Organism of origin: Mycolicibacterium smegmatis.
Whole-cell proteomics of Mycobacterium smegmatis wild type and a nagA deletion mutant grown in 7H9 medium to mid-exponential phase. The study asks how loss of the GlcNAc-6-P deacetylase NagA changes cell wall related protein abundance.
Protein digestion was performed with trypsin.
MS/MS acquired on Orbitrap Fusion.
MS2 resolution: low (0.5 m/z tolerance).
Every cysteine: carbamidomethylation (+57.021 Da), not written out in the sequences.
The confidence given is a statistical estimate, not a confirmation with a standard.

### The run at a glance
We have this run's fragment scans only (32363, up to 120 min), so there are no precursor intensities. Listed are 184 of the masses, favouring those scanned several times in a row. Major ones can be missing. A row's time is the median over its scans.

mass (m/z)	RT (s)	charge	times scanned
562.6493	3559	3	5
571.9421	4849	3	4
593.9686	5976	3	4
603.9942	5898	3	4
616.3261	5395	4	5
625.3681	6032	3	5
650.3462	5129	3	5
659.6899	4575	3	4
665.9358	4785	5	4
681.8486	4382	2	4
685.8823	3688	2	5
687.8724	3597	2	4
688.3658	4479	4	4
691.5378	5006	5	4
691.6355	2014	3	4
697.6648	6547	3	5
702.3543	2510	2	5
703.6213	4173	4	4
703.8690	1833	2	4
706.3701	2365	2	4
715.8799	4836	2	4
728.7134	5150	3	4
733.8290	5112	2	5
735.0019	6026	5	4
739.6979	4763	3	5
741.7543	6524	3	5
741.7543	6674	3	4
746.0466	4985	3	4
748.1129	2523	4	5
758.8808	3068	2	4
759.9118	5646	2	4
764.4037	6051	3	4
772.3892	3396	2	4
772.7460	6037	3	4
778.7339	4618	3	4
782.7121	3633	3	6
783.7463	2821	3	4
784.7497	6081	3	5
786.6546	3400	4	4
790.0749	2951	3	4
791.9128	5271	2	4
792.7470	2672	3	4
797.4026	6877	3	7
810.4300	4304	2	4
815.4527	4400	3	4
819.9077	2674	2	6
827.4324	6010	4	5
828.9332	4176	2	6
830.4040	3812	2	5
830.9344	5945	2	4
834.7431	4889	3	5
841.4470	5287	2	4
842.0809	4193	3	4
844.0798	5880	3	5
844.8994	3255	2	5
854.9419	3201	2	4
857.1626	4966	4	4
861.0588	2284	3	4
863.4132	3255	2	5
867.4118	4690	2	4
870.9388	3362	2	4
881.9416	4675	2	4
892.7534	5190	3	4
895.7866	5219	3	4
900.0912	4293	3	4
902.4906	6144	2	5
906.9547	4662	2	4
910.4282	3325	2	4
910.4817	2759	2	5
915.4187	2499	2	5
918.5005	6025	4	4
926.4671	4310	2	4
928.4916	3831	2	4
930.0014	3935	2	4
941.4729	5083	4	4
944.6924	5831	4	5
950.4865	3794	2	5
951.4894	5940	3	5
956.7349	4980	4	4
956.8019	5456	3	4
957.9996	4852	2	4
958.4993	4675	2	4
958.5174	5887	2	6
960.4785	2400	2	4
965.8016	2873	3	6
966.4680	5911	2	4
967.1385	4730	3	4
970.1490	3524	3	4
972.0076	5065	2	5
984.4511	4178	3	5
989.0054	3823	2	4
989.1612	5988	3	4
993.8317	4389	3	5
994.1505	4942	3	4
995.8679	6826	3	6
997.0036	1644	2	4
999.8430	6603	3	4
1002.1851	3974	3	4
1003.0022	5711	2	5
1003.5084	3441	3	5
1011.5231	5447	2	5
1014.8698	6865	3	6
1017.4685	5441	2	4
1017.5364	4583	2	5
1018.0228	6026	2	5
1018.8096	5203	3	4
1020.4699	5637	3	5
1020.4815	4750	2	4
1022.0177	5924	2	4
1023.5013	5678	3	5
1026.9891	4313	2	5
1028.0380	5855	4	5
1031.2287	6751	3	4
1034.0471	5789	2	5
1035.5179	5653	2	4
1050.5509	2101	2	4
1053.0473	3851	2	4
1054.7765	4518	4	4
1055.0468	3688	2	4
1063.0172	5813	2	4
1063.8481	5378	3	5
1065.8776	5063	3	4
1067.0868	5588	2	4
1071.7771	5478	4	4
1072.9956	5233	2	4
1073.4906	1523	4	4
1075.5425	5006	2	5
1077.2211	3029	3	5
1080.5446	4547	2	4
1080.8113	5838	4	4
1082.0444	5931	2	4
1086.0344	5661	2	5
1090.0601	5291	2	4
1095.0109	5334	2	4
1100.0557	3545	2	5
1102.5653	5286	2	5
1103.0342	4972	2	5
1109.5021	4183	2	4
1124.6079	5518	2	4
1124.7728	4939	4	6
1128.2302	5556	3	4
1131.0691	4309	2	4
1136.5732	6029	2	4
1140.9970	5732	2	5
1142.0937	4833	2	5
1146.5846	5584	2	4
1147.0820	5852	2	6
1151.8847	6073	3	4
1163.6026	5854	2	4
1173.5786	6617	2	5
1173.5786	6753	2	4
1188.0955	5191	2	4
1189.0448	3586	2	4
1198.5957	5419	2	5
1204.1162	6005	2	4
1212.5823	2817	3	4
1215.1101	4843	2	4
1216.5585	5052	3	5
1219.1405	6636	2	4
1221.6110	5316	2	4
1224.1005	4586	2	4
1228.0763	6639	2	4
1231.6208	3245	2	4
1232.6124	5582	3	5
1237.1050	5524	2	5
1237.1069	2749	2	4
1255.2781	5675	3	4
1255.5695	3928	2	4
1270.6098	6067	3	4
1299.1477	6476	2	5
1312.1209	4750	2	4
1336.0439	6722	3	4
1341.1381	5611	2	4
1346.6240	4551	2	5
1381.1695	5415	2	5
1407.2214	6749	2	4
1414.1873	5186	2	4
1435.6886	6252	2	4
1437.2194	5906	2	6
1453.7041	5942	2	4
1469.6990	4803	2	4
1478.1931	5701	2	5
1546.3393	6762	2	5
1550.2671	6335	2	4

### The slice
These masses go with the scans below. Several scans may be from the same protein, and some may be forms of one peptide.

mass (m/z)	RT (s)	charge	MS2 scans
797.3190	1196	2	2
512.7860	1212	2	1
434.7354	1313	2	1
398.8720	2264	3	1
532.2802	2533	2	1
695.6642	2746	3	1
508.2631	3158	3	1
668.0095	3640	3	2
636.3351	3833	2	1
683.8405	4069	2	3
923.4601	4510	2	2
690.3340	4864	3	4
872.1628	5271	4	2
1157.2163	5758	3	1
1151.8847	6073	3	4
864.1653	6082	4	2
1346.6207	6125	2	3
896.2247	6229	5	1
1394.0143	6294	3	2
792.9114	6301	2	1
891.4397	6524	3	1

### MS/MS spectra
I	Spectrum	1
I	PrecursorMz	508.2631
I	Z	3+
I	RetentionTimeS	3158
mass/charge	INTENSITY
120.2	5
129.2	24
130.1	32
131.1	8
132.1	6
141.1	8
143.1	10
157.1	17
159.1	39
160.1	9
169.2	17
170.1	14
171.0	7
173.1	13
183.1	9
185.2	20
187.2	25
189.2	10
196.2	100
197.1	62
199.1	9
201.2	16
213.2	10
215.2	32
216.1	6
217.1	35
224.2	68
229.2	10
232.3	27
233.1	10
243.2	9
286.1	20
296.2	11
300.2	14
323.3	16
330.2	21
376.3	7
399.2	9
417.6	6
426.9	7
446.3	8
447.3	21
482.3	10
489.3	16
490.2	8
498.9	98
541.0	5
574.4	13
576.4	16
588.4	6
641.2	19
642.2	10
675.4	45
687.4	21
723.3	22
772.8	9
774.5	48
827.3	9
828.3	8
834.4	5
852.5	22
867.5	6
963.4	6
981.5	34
Peak labels: y4 at 447.3 | y4 2+ at 224.2 | y5 at 576.4 | y6 at 723.3 | y7 at 852.5 | y7 2+ at 426.9 | y8 at 981.5 | y9 2+ at 541.0 | b2 at 201.2 | b3 at 330.2 | y1-H2O at 157.1 | y7-H2O at 834.4 | y8-H2O at 963.4 | y8-H2O 2+ at 482.3 | y10-H2O 2+ at 588.4 | b2-H2O at 183.1 | a2 at 173.1 | Imm-F at 120.2
ID: ISELVEEFESGKR
ID confidence: 99%
From: Leucine--tRNA ligase (leuS, A0R7H5)

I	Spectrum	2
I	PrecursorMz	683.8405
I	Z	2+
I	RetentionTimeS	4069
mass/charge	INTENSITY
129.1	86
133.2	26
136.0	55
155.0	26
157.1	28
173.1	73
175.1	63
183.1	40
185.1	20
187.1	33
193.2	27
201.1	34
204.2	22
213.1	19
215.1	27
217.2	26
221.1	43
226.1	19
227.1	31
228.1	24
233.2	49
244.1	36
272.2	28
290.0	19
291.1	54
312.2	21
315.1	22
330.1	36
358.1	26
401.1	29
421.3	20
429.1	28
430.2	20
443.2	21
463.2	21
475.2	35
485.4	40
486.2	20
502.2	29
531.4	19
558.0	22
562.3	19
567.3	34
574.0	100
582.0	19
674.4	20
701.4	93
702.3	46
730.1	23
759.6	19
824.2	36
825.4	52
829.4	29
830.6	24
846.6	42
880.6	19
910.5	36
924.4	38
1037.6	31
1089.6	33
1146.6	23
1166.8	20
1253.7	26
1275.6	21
Relative to scan 1, this peptide measures about 156.10 Da lighter. The peaks in common include that scan's b2 and b3. Shifted by that mass, divided by the ion's charge: scan 1's y4 to 291.1 (y3 here), y6 to 567.3 (y5 here), y8 to 825.4 (y7 here), y9 2+ to 463.2 (y8 2+ here).
Peak labels: y2 at 204.2 | y3 at 291.1 | y5 at 567.3 | y7 at 825.4 | y8 at 924.4 | y8 2+ at 463.2 | y9 at 1037.6 | y11 at 1253.7 | b2 at 201.1 | b3 at 330.1 | b4 at 443.2 | y1-H2O at 129.1 | y2-NH3 at 187.1 | b2-H2O at 183.1 | b3-H2O at 312.2 | a2 at 173.1
ID: ISELVEEFESGK
ID confidence: 99%
From: Leucine--tRNA ligase (leuS, A0R7H5)

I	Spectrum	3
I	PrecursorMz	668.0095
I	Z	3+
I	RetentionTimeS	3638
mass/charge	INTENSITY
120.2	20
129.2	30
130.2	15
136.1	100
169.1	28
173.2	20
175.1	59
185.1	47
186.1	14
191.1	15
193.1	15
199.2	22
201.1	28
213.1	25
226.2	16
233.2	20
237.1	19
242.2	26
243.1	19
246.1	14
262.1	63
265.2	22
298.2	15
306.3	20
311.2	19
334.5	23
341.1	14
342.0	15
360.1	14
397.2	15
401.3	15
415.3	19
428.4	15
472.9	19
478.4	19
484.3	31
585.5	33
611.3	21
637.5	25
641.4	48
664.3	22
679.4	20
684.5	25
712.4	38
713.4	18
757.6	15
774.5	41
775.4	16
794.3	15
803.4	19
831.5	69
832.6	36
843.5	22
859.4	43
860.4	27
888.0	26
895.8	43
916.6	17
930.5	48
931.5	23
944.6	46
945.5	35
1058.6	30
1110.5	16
Peak labels: y1 at 175.1 | y2 at 262.1 | y4 at 478.4 | y5 at 641.4 | y6 at 712.4 | y7 at 859.4 | y8 at 930.5 | y9 at 1058.6 | b3 2+ at 185.1 | b5 at 611.3 | b5 2+ at 306.3 | b7 at 831.5 | b8 at 944.6 | b8 2+ at 472.9 | y3-NH3 at 360.1 | a1 at 129.2 | b4 2+ or a2 at 242.2 | Imm-F at 120.2 | Imm-Y at 136.1 | y6 M+1 at 713.4 | b7 M+1 at 832.6 | y7 M+1 at 860.4 | y8 M+1 at 931.5 | b8 M+1 at 945.5
ID: RLVNQGYIQAFAYTDSR
ID confidence: 99%
From: Leucine--tRNA ligase (leuS, A0R7H5)

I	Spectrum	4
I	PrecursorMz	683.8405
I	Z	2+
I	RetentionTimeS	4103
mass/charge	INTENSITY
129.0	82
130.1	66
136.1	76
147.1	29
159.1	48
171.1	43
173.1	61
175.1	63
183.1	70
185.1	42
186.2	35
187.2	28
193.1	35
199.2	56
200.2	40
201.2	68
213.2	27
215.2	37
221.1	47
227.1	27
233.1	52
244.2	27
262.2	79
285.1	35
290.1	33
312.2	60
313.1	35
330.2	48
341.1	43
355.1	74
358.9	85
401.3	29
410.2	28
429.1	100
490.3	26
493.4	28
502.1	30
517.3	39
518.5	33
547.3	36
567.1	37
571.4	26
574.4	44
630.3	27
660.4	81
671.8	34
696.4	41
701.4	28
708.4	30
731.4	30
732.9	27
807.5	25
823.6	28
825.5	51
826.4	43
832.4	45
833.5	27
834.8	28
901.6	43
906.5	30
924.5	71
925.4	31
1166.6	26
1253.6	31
The same precursor as scan 2. Shared peaks include that scan's b2, b3, y5, y7, y8 and y11.
Peak labels: y1 at 147.1 | y5 at 567.1 | y6 at 696.4 | y7 at 825.5 | y8 at 924.5 | y10 at 1166.6 | y11 at 1253.6 | b2 at 201.2 | b3 at 330.2 | y7-H2O at 807.5 | b2-H2O at 183.1 | b3-H2O at 312.2 | a2 at 173.1 | y8 M+1 at 925.4
ID: ISELVEEFESGK
ID confidence: 99%
From: Leucine--tRNA ligase (leuS, A0R7H5)

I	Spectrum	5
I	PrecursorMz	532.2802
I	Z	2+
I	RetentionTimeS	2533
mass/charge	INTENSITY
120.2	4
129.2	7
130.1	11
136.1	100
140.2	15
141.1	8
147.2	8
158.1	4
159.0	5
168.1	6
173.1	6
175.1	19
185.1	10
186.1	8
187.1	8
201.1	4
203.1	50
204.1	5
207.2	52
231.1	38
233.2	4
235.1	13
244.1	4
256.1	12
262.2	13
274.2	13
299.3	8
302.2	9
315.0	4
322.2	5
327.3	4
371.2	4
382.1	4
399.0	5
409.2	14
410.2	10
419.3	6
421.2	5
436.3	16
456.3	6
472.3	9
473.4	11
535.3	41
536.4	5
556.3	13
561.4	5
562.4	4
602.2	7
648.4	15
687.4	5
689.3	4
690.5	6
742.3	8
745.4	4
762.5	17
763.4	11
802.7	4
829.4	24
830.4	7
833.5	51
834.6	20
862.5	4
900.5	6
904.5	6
Peak labels: y1 at 175.1 | y2 at 322.2 | y3 at 436.3 | y4 at 535.3 | y5 at 648.4 | y6 at 762.5 | y7 at 833.5 | b2 at 231.1 | b3 at 302.2 | b7 at 742.3 | y1-NH3 at 158.1 | y3-NH3 at 419.3 | y6-NH3 at 745.4 | a2 at 203.1 | a3 at 274.2 | Imm-F at 120.2 | y4 M+1 at 536.4 | y6 M+1 at 763.4 | y7 M+1 at 834.6
ID: TEANIVNFR
ID confidence: 99%
From: Leucine--tRNA ligase (leuS, A0R7H5)

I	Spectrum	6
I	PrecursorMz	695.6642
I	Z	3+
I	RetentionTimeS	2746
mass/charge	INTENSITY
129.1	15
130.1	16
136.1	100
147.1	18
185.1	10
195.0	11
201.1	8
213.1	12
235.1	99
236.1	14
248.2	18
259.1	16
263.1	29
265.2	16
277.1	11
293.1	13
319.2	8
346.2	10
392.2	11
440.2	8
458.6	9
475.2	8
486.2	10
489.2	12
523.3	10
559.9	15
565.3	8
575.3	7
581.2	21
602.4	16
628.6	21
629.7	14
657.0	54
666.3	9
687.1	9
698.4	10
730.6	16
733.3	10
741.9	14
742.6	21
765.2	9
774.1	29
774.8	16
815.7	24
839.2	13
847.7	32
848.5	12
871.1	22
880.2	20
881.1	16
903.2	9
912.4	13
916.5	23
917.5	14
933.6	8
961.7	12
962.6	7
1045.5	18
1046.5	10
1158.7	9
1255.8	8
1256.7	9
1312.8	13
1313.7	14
Peak labels: y1 at 147.1 | y2 at 248.2 | y3 at 319.2 | y5 at 602.4 | y8 at 916.5 | y9 at 1045.5 | y9 2+ at 523.3 | y10 at 1158.7 | y11 at 1255.8 | y11 2+ at 628.6 | y12 at 1312.8 | y12 2+ at 657.0 | y13 2+ at 730.6 | y14 2+ at 774.1 | y15 2+ at 847.7 | y15 3+ at 565.3 | b2 at 263.1 | b3 at 392.2 | b13 2+ at 742.6 | y1-H2O at 129.1 | y1-NH3 at 130.1 | b13-H2O 2+ at 733.3 | a2 at 235.1 | Imm-Y at 136.1 | y8 M+1 at 917.5 | y9 M+1 at 1046.5
ID: VYEM[+15.9949]SM[+15.9949]GPLEASRPWATK
ID confidence: 99%
From: Leucine--tRNA ligase (leuS, A0R7H5)

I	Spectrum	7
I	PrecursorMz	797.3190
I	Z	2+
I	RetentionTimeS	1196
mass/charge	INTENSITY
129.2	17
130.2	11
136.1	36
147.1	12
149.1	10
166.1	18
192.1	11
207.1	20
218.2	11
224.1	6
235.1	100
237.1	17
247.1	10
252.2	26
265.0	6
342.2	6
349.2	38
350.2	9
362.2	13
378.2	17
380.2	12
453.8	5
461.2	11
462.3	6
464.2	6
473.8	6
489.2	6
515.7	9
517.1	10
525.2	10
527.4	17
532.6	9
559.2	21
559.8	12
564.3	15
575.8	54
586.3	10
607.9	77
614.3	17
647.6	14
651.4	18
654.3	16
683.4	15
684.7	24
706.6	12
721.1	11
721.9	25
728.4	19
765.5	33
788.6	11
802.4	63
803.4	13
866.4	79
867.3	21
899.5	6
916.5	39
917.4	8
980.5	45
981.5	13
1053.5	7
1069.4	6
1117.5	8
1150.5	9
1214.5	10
Peak labels: y1 at 147.1 | y2 at 218.2 | y3 at 378.2 | y4 at 525.2 | y5 at 654.3 | y7 at 866.4 | y8 at 980.5 | y9 at 1117.5 | y9 2+ at 559.2 | y10 at 1214.5 | y10 2+ at 607.9 | b2 at 265.0 | b3 at 380.2 | b5 at 614.3 | b6 at 728.4 | b9 at 1069.4 | y1-H2O at 129.2 | b2-H2O at 247.1 | b3-H2O at 362.2 | a2 at 237.1 | a5 at 586.3 | precursor-H2O 2+ at 788.6 | y7 M+1 at 867.3 | y8 M+1 at 981.5
ID: YTDPHNPDEM[+15.9949]CAK
ID confidence: 99%
From: Leucine--tRNA ligase (leuS, A0R7H5)

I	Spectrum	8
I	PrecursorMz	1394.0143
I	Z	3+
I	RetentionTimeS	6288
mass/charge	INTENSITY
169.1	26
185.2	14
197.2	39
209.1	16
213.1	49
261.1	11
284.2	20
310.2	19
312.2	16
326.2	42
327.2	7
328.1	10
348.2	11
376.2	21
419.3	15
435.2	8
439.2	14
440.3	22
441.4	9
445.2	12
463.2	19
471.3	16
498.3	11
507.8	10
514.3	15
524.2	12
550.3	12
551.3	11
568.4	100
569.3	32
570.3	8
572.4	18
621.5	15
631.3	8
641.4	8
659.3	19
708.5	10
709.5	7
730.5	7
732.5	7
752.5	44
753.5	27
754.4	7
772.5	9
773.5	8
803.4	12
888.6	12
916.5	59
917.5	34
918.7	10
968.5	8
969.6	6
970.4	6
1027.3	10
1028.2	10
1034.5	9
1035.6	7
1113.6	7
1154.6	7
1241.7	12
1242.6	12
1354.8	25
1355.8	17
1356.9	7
Peak labels: y2 at 261.1 | y4 at 471.3 | y5 at 568.4 | y6 2+ at 328.1 | y7 at 752.5 | y9 at 968.5 | y11 at 1154.6 | y19 2+ at 1027.3 | b2 at 209.1 | b4 at 419.3 | b7 at 732.5 | b8 at 803.4 | b9 at 916.5 | b12 at 1241.7 | b12 2+ at 621.5 | b13 at 1354.8 | y5-H2O at 550.3 | b5-H2O at 498.3 | a9 at 888.6 | y5 M+1 at 569.3 | y7 M+1 at 753.5 | b9 M+1 at 917.5 | y9 M+1 at 969.6 | b12 M+1 at 1242.6 | b13 M+1 at 1355.8
ID: AHPLPESALPVELPDVPDYSPVLFDPDDADSEPSPPLNK
ID confidence: 90%
From: Leucine--tRNA ligase (leuS, A0R7H5)

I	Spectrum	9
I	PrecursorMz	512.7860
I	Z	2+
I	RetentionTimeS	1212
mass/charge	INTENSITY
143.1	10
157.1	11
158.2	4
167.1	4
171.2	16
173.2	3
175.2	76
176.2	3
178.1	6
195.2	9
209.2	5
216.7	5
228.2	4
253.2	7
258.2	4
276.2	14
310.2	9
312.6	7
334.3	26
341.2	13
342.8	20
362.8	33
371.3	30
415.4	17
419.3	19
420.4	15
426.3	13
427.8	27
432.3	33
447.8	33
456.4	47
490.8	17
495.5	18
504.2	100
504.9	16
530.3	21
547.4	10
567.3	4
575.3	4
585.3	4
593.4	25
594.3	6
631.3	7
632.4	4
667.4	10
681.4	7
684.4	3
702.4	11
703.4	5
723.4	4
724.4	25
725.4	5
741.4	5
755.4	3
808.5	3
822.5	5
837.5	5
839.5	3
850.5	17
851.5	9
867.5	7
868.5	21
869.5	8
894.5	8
Peak labels: y1 at 175.2 | y3 at 432.3 | y4 at 547.4 | y5 at 684.4 | y5 2+ at 342.8 | y6 at 741.4 | y6 2+ at 371.3 | y7 2+ at 427.8 | y8 2+ at 456.4 | b2 at 171.2 | b4 at 341.2 | b6 at 593.4 | b8 at 850.5 | y1-H2O at 157.1 | y3-NH3 at 415.4 | y4-NH3 at 530.3 | y5-NH3 at 667.4 | y6-H2O at 723.4 | y6-NH3 at 724.4 | y7-NH3 at 837.5 | y8-NH3 at 894.5 | b6-H2O at 575.3 | a2 at 143.1 | a8 at 822.5 | precursor-H2O 2+ at 504.2 | b6 M+1 at 594.3 | y6-NH3 M+1 at 725.4 | b8 M+1 at 851.5
ID: LGLGHDTRR
ID confidence: 99%
From: Leucine--tRNA ligase (leuS, A0R7H5)

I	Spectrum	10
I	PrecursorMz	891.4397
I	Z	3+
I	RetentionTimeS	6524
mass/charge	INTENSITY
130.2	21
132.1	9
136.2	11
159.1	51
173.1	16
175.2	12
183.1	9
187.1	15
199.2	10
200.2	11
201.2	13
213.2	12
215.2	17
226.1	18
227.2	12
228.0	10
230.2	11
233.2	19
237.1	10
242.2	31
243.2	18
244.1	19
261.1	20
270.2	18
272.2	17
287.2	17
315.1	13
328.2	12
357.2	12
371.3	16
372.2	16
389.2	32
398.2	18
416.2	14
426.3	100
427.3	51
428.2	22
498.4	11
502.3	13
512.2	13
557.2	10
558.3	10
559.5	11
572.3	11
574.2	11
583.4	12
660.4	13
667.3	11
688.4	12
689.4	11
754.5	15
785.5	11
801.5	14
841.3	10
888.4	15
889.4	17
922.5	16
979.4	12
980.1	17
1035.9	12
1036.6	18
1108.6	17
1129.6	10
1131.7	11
Peak labels: y2 at 261.1 | y3 at 389.2 | y5 at 660.4 | y7 at 922.5 | y8 at 1108.6 | y12 2+ at 785.5 | y15 2+ at 979.4 | y17 2+ at 1129.6 | b3 at 416.2 | y1-NH3 at 130.2 | y3-H2O at 371.3 | y3-NH3 at 372.2 | b2-H2O at 270.2 | b3-H2O at 398.2 | Imm-Y at 136.2 | Imm-W at 159.1
ID: WTQWIFLQIYNAWFDRDQNK
ID confidence: 90%
From: Leucine--tRNA ligase (leuS, A0R7H5)

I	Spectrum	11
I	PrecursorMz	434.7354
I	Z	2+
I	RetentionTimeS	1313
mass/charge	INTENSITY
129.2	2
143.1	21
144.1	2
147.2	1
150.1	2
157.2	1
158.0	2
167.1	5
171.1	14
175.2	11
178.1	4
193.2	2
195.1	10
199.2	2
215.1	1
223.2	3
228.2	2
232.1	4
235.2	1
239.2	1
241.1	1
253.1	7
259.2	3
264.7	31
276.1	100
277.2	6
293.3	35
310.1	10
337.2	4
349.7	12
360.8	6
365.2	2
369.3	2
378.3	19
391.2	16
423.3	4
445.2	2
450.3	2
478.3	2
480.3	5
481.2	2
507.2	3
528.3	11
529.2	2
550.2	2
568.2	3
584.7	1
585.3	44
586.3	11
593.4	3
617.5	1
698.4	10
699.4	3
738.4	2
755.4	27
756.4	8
Against scan 9, the neutral mass is about 156.10 Da lighter. The peaks in common include that scan's b2, b6 and y1. Shifted by that mass, divided by the ion's charge: that scan's y3 to 276.1 (y2 here), y4 to 391.2 (y3 here), y5 to 528.3 (y4 here), y5 2+ to 264.7 (y4 2+ here), y6 to 585.3 (y5 here).
Peak labels: y1 at 175.2 | y2 at 276.1 | y3 at 391.2 | y4 at 528.3 | y4 2+ at 264.7 | y5 at 585.3 | y5 2+ at 293.3 | y6 at 698.4 | y6 2+ at 349.7 | y7 at 755.4 | y7 2+ at 378.3 | b2 at 171.1 | b5 at 478.3 | b6 at 593.4 | y1-NH3 at 158.0 | y2-NH3 at 259.2 | y5-NH3 at 568.2 | y7-NH3 at 738.4 | a2 at 143.1 | a5 at 450.3 | y4 M+1 at 529.2 | y5 M+1 at 586.3 | y6 M+1 at 699.4 | y7 M+1 at 756.4
ID: LGLGHDTR
ID confidence: 99%
From: Leucine--tRNA ligase (leuS, A0R7H5)

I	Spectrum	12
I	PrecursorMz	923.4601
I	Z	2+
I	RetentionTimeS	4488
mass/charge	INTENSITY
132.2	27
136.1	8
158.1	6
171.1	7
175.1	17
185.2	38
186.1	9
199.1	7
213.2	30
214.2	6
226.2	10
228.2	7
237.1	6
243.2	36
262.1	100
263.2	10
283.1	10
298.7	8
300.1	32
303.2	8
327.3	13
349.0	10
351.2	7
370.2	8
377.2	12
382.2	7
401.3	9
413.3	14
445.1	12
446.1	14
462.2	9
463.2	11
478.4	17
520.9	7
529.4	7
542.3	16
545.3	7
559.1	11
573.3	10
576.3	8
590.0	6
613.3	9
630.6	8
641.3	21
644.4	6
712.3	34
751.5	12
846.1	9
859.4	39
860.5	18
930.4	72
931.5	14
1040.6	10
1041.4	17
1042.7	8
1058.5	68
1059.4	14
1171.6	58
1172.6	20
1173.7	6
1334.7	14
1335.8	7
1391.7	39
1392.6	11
Against scan 3, this peptide measures about 156.10 Da lighter. Shared peaks include scan 3's y1, y2, y4, y5, y6, y7, y8 and y9.
Peak labels: y1 at 175.1 | y2 at 262.1 | y3 at 377.2 | y4 at 478.4 | y5 at 641.3 | y6 at 712.3 | y7 at 859.4 | y8 at 930.4 | y9 at 1058.5 | y10 at 1171.6 | y11 at 1334.7 | y12 at 1391.7 | b2 at 213.2 | b3 at 327.3 | y1-NH3 at 158.1 | y9-NH3 at 1041.4 | y9-H2O 2+ at 520.9 | y13-H2O 2+ at 751.5 | a2 at 185.2 | Imm-Y at 136.1 | y7 M+1 at 860.5 | y8 M+1 at 931.5 | y9 M+1 at 1059.4 | y10 M+1 at 1172.6 | y11 M+1 at 1335.8 | y12 M+1 at 1392.6
ID: LVNQGYIQAFAYTDSR
ID confidence: 99%
From: Leucine--tRNA ligase (leuS, A0R7H5)

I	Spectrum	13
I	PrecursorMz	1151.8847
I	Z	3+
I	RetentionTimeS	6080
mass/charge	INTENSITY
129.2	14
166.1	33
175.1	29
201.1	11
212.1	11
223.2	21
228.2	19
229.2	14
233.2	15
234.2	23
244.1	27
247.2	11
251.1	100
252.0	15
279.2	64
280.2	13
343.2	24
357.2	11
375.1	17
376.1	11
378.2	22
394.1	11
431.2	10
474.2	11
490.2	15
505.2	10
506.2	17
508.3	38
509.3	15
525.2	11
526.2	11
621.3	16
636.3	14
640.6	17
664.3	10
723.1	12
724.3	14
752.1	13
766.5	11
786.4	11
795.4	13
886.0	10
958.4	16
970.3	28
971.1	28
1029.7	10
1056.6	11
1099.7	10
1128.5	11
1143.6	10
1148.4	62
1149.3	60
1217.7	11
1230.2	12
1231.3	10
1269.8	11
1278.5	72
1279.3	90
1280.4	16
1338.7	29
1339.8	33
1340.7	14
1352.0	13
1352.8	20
Peak labels: y1 at 175.1 | y4 at 508.3 | y7 at 795.4 | y10 at 1128.5 | y12 at 1338.7 | y18 2+ at 970.3 | y21 2+ at 1099.7 | y22 2+ at 1148.4 | y24 2+ at 1278.5 | y25 2+ at 1352.0 | b2 at 279.2 | b3 at 378.2 | b4 at 506.2 | b5 at 621.3 | y2-H2O at 228.2 | y4-H2O at 490.2 | a2 at 251.1 | y6 or a6 at 724.3 | y4 M+1 at 509.3
ID: MFVQDMFPYPSGDGLHVGHPLGYIATDVYAR
ID confidence: 98%
From: Leucine--tRNA ligase (leuS, A0R7H5)

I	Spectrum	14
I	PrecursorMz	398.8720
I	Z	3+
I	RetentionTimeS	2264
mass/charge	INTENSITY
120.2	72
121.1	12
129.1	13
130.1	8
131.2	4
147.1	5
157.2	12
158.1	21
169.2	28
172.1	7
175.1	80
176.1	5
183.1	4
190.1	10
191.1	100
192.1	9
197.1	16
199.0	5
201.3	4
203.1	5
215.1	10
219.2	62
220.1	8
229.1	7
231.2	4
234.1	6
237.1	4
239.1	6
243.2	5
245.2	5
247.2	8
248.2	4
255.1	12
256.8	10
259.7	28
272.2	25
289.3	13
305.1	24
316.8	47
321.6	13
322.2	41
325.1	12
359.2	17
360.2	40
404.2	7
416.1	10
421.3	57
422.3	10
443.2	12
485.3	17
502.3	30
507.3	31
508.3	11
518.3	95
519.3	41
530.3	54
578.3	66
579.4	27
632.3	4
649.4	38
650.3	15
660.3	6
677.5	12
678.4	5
Peak labels: y1 at 175.1 | y2 at 322.2 | y3 at 421.3 | y4 at 518.3 | y4 2+ at 259.7 | b2 at 203.1 | b3 at 359.2 | b5 at 530.3 | y1-H2O at 157.2 | y1-NH3 at 158.1 | b5-H2O 2+ at 256.8 | b6-NH3 at 660.3 | Imm-F at 120.2 | y3 M+1 at 422.3 | y4 M+1 at 519.3
ID: SDRGNFPVFR
ID confidence: 99%
From: Leucine--tRNA ligase (leuS, A0R7H5)

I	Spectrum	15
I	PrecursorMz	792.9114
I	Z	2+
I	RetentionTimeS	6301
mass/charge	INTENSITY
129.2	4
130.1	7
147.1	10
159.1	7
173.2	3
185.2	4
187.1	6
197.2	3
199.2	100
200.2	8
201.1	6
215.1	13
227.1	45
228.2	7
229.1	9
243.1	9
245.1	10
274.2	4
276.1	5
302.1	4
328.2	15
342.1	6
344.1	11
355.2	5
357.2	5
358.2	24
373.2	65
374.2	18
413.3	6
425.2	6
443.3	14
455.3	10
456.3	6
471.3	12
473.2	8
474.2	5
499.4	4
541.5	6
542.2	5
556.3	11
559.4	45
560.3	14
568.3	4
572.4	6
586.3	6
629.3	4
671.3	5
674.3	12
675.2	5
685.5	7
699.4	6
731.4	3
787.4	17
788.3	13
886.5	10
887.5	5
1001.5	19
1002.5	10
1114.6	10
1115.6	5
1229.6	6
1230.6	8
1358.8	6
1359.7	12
Peak labels: y1 at 147.1 | y2 at 276.1 | y3 at 373.2 | y4 at 559.4 | y5 at 674.3 | y6 at 787.4 | y7 at 886.5 | y8 at 1001.5 | y9 at 1114.6 | y10 at 1229.6 | y11 at 1358.8 | b2 at 227.1 | b4 at 471.3 | b6 at 699.4 | y1-H2O at 129.2 | y1-NH3 at 130.1 | y3-H2O at 355.2 | y4-NH3 at 542.2 | a2 at 199.2 | a3 at 328.2 | a4 at 443.3 | a5 at 556.3 | Imm-W at 159.1 | y3 M+1 at 374.2 | y4 M+1 at 560.3 | y5 M+1 at 675.2 | y7 M+1 at 887.5 | y8 M+1 at 1002.5 | y9 M+1 at 1115.6
ID: LLEDLDVLDWPEK
ID confidence: 99%
From: Leucine--tRNA ligase (leuS, A0R7H5)

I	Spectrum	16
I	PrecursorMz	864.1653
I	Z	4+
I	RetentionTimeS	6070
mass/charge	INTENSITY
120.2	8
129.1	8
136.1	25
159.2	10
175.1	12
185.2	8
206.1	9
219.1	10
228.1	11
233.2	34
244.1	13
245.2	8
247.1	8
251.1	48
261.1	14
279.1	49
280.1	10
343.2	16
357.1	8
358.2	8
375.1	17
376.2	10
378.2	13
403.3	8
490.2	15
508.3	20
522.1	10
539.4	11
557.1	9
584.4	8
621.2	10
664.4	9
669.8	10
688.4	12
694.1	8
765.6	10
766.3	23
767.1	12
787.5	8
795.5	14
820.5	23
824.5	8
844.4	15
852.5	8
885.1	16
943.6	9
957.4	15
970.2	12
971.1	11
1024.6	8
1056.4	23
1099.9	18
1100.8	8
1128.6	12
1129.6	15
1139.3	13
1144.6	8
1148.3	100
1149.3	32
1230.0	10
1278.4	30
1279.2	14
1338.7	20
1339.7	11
Same neutral mass as scan 13, in a different charge state and at about the same time. The peaks in common include that scan's y4, y7, y10, y12, y18 2+, y21 2+, y22 2+ and y24 2+.
Peak labels: y1 at 175.1 | y4 at 508.3 | y7 at 795.5 | y10 at 1128.6 | y12 at 1338.7 | y16 2+ at 885.1 | y18 2+ at 970.2 | y20 2+ at 1056.4 | y21 2+ at 1099.9 | y22 2+ at 1148.3 | y23 2+ at 1230.0 | y23 3+ at 820.5 | y24 2+ at 1278.4 | y24 3+ at 852.5 | b2 at 279.1 | b3 at 378.2 | b5 at 621.2 | y2-H2O at 228.1 | y4-H2O at 490.2 | y16-H2O 3+ at 584.4 | y22-H2O 2+ at 1139.3 | b2-H2O at 261.1 | a2 at 251.1 | Imm-F at 120.2 | Imm-Y at 136.1 | y12 M+1 at 1339.7
ID: MFVQDMFPYPSGDGLHVGHPLGYIATDVYAR
ID confidence: 99%
From: Leucine--tRNA ligase (leuS, A0R7H5)

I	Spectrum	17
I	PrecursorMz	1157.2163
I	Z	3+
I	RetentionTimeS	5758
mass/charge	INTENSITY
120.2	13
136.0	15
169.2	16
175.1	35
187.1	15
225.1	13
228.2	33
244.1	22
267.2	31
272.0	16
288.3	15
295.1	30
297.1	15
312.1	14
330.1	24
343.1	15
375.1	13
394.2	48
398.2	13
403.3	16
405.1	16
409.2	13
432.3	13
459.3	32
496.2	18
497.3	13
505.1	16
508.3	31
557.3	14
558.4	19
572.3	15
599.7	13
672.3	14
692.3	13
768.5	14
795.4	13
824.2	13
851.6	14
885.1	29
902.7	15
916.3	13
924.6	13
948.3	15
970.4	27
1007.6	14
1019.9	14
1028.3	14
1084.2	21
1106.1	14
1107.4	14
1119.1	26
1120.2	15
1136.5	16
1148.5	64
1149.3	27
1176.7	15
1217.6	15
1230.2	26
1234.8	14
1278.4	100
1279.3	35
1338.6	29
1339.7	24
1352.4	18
Compared with scan 13, this peptide measures about 15.99 Da heavier. Shared peaks include that scan's y1, y4, y7, y18 2+, y22 2+ and y24 2+. Shifted by that mass: scan 13's b2 to 295.1, b3 to 394.2.
Peak labels: y1 at 175.1 | y3 at 409.2 | y4 at 508.3 | y5 2+ at 312.1 | y7 at 795.4 | y7 2+ at 398.2 | y16 2+ at 885.1 | y18 2+ at 970.4 | y22 2+ at 1148.5 | y24 2+ at 1278.4 | b2 at 295.1 | b3 at 394.2 | b15 2+ at 851.6 | y2-H2O at 228.2 | b20-H2O 2+ at 1106.1 | a2 at 267.2 | y12 or b24 2+ at 1338.6 | Imm-F at 120.2 | Imm-Y at 136.0
ID: M[+15.9949]FVQDMFPYPSGDGLHVGHPLGYIATDVYAR
ID confidence: 90%
From: Leucine--tRNA ligase (leuS, A0R7H5)

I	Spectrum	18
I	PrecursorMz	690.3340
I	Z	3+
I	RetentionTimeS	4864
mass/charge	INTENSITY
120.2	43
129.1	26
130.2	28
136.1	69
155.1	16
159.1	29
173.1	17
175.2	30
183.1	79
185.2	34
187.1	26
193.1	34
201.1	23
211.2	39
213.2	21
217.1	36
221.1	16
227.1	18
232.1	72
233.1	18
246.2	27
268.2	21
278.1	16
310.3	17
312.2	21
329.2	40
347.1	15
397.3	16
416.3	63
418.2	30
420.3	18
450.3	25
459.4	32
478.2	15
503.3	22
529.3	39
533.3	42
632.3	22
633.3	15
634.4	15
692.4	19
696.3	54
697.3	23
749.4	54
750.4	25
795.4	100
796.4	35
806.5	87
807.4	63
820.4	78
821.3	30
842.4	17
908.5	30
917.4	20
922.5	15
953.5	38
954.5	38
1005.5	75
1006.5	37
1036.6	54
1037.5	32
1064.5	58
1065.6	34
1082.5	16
Peak labels: y1 at 175.2 | y2 at 232.1 | y3 at 347.1 | y4 at 418.2 | y5 at 533.3 | y6 at 696.3 | y7 at 795.4 | y8 at 908.5 | y9 at 1005.5 | y9 2+ at 503.3 | b4 at 634.4 | b6 at 820.4 | b7 at 917.4 | b7 2+ at 459.4 | b8 at 1064.5 | b2-NH3 at 268.2 | a3 at 420.3 | Imm-F at 120.2 | Imm-Y at 136.1 | Imm-W at 159.1 | y6 M+1 at 697.3 | y7 M+1 at 796.4 | b6 M+1 at 821.3 | y9 M+1 at 1006.5 | b8 M+1 at 1065.6
ID: QRYWGEPFPIVYDADGR
ID confidence: 99%
From: Leucine--tRNA ligase (leuS, A0R7H5)

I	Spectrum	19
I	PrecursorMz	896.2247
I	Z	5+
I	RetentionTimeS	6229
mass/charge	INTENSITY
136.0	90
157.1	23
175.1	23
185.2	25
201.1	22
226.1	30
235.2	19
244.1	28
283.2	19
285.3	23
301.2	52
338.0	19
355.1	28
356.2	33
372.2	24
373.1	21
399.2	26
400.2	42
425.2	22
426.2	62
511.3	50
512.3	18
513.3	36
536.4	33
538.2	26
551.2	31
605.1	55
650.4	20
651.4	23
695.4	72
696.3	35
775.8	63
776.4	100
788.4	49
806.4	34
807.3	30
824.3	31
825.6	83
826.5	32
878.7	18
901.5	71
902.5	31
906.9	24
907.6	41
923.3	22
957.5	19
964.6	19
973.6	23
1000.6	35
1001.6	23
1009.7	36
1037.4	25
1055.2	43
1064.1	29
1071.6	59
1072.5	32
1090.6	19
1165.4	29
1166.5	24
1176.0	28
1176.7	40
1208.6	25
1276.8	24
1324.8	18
Peak labels: y1 at 175.1 | y3 at 425.2 | y4 at 538.2 | y5 at 651.4 | y6 at 788.4 | y7 at 901.5 | y8 at 1000.6 | y9 at 1071.6 | y9 2+ at 536.4 | y10 at 1208.6 | y10 2+ at 605.1 | y15 2+ at 825.6 | y16 2+ at 906.9 | y22 2+ at 1176.0 | b2 at 244.1 | b18 2+ at 1064.1 | b23 2+ at 1276.8 | y1-H2O at 157.1 | b2-H2O at 226.1 | b3-H2O at 355.1 | b4-H2O at 426.2 | b7-NH3 at 923.3 | Imm-Y at 136.0 | y7 M+1 at 902.5 | y8 M+1 at 1001.6 | y9 M+1 at 1072.5
ID: ENEAYWM[+15.9949]GPRPDEHGPEDPGGVDLYVGGVEHAVLHLLYSR
ID confidence: 90%
From: Leucine--tRNA ligase (leuS, A0R7H5)

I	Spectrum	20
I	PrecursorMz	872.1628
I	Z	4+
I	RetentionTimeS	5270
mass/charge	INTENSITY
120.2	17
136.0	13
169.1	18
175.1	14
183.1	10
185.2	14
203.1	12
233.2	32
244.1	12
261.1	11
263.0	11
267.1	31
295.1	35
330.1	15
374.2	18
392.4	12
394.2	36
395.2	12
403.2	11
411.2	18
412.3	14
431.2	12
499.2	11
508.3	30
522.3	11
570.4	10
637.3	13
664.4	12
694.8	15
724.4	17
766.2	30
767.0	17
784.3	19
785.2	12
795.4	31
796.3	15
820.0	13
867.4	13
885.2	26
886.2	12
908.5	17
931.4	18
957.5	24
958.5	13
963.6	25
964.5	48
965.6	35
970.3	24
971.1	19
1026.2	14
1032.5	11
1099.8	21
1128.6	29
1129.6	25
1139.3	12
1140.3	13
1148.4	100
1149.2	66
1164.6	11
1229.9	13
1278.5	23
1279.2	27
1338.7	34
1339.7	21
Relative to scan 17, the neutral mass is about 16.00 Da heavier. The peaks in common include that scan's b3, y1, y4, y7, y16 2+, y18 2+, y22 2+ and y24 2+.
Peak labels: y1 at 175.1 | y4 at 508.3 | y6 at 724.4 | y7 at 795.4 | y8 at 908.5 | y10 at 1128.6 | y12 at 1338.7 | y16 2+ at 885.2 | y18 2+ at 970.3 | y21 2+ at 1099.8 | y22 2+ at 1148.4 | y23 2+ at 1229.9 | y24 2+ at 1278.5 | b2 at 295.1 | b3 at 394.2 | b4 at 522.3 | b5 at 637.3 | b6 at 784.3 | b7 at 931.4 | a2 at 267.1 | Imm-Y at 136.0 | b3 M+1 at 395.2 | b6 M+1 at 785.2 | y7 M+1 at 796.3 | y10 M+1 at 1129.6 | y12 M+1 at 1339.7
ID: M[+15.9949]FVQDM[+15.9949]FPYPSGDGLHVGHPLGYIATDVYAR
ID confidence: 99%
From: Leucine--tRNA ligase (leuS, A0R7H5)

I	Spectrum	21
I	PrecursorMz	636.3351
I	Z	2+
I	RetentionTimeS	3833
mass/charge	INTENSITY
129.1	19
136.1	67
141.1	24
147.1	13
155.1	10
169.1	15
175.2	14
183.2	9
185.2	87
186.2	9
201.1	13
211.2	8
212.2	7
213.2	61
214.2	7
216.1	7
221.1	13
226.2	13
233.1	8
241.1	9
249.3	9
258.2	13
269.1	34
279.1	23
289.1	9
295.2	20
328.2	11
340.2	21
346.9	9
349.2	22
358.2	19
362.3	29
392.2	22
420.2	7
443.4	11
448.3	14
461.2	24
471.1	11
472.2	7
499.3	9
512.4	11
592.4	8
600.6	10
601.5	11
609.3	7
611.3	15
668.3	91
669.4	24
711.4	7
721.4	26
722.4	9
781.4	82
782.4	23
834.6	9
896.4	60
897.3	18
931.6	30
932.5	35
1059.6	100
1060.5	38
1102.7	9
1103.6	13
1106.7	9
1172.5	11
Peak labels: y1 at 175.2 | y3 at 349.2 | y4 at 448.3 | y5 at 611.3 | y6 at 668.3 | y7 at 781.4 | y8 at 896.4 | y9 at 1059.6 | y10 at 1172.5 | b2 at 213.2 | b3-H2O at 358.2 | a2 at 185.2 | Imm-Y at 136.1 | y6 M+1 at 669.4 | y7 M+1 at 782.4 | y8 M+1 at 897.3 | y9 M+1 at 1060.5
ID: VLYDLGYVSSR
ID confidence: 99%
From: Leucine--tRNA ligase (leuS, A0R7H5)

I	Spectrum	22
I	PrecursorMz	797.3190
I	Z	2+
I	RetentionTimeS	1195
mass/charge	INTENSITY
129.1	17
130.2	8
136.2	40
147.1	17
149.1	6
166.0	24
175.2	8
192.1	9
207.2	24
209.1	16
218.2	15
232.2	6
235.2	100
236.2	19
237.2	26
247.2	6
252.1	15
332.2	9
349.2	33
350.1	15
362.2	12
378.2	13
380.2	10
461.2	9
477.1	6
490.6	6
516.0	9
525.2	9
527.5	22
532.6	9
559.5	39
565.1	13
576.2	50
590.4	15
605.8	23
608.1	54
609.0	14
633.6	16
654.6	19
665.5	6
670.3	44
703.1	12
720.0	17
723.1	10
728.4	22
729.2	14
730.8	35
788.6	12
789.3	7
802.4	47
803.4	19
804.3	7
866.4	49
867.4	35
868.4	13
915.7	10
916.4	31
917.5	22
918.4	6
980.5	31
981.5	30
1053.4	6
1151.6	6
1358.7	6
Same precursor as scan 7 and at about the same time. Recurring here: that scan's y1, y2, y3, y4, y7, y8, y9 2+ and y10 2+.
Peak labels: y1 at 147.1 | y2 at 218.2 | y3 at 378.2 | y4 at 525.2 | y7 at 866.4 | y8 at 980.5 | y9 2+ at 559.5 | y10 2+ at 608.1 | y11 2+ at 665.5 | b3 at 380.2 | b4 at 477.1 | b6 at 728.4 | y1-H2O at 129.1 | b2-H2O at 247.2 | b3-H2O at 362.2 | b11-H2O at 1358.7 | a2 at 237.2 | precursor-H2O 2+ at 788.6 | y7 M+1 at 867.4
ID: YTDPHNPDEM[+15.9949]CAK
ID confidence: 99%
From: Leucine--tRNA ligase (leuS, A0R7H5)

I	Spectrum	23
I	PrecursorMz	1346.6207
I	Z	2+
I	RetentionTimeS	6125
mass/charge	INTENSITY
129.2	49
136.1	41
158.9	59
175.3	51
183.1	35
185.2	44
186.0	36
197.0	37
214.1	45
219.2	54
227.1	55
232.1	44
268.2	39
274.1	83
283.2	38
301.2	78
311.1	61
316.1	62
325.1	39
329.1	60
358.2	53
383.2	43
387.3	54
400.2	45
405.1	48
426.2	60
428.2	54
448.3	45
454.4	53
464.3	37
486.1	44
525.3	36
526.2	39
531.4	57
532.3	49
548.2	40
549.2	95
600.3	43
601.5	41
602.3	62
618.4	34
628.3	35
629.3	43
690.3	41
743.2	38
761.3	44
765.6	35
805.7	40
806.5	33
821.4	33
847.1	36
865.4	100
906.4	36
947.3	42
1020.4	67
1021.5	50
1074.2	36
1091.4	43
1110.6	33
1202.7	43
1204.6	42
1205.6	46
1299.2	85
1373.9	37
Peak labels: y1 at 175.3 | y2 at 232.1 | y4 at 448.3 | y5 at 549.2 | y8 at 906.4 | y9 at 1020.4 | y10 at 1091.4 | y11 at 1204.6 | b3 at 274.1 | b4 at 405.1 | b6 at 618.4 | y2-H2O at 214.1 | b5-H2O at 486.1 | b6-H2O at 600.3 | b8-NH3 at 947.3 | y9 M+1 at 1021.5
ID: ADSMVNWCPGLGTVLANEEVTSEGR
ID confidence: 99%
From: Leucine--tRNA ligase (leuS, A0R7H5)

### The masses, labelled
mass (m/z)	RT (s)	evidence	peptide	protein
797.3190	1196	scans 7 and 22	YTDPHNPDEM[+15.9949]CAK	leuS
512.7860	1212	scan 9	LGLGHDTRR	leuS
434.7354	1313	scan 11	LGLGHDTR	leuS
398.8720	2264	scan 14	SDRGNFPVFR	leuS
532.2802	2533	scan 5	TEANIVNFR	leuS
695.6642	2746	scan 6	VYEM[+15.9949]SM[+15.9949]GPLEASRPWATK	leuS
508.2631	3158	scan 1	ISELVEEFESGKR	leuS
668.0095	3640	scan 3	RLVNQGYIQAFAYTDSR	leuS
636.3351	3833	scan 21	VLYDLGYVSSR	leuS
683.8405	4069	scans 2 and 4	ISELVEEFESGK	leuS
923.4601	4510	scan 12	LVNQGYIQAFAYTDSR	leuS
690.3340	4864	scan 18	QRYWGEPFPIVYDADGR	leuS
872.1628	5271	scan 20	M[+15.9949]FVQDM[+15.9949]FPYPSGDGLHVGHPLGYIATDVYAR	leuS
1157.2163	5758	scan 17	M[+15.9949]FVQDMFPYPSGDGLHVGHPLGYIATDVYAR	leuS
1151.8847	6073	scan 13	MFVQDMFPYPSGDGLHVGHPLGYIATDVYAR	leuS
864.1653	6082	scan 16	MFVQDMFPYPSGDGLHVGHPLGYIATDVYAR	leuS
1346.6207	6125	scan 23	ADSMVNWCPGLGTVLANEEVTSEGR	leuS
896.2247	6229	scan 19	ENEAYWM[+15.9949]GPRPDEHGPEDPGGVDLYVGGVEHAVLHLLYSR	leuS
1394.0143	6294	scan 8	AHPLPESALPVELPDVPDYSPVLFDPDDADSEPSPPLNK	leuS
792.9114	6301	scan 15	LLEDLDVLDWPEK	leuS
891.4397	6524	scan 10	WTQWIFLQIYNAWFDRDQNK	leuS

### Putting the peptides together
- Scans 1, 2, 3, 4, 5, 6, 7, 8, 9, 10, 11, 12, 13, 14, 15, 16, 17, 18, 19, 20, 21, 22 and 23: 18 peptides of Leucine--tRNA ligase (leuS, A0R7H5). These scans cover residues 64-94, 131-139, 145-153, 165-184, 188-200, 229-263, 280-292, 511-566, 604-656, 661-671, 676-692 and 750-767 of its 953 residues.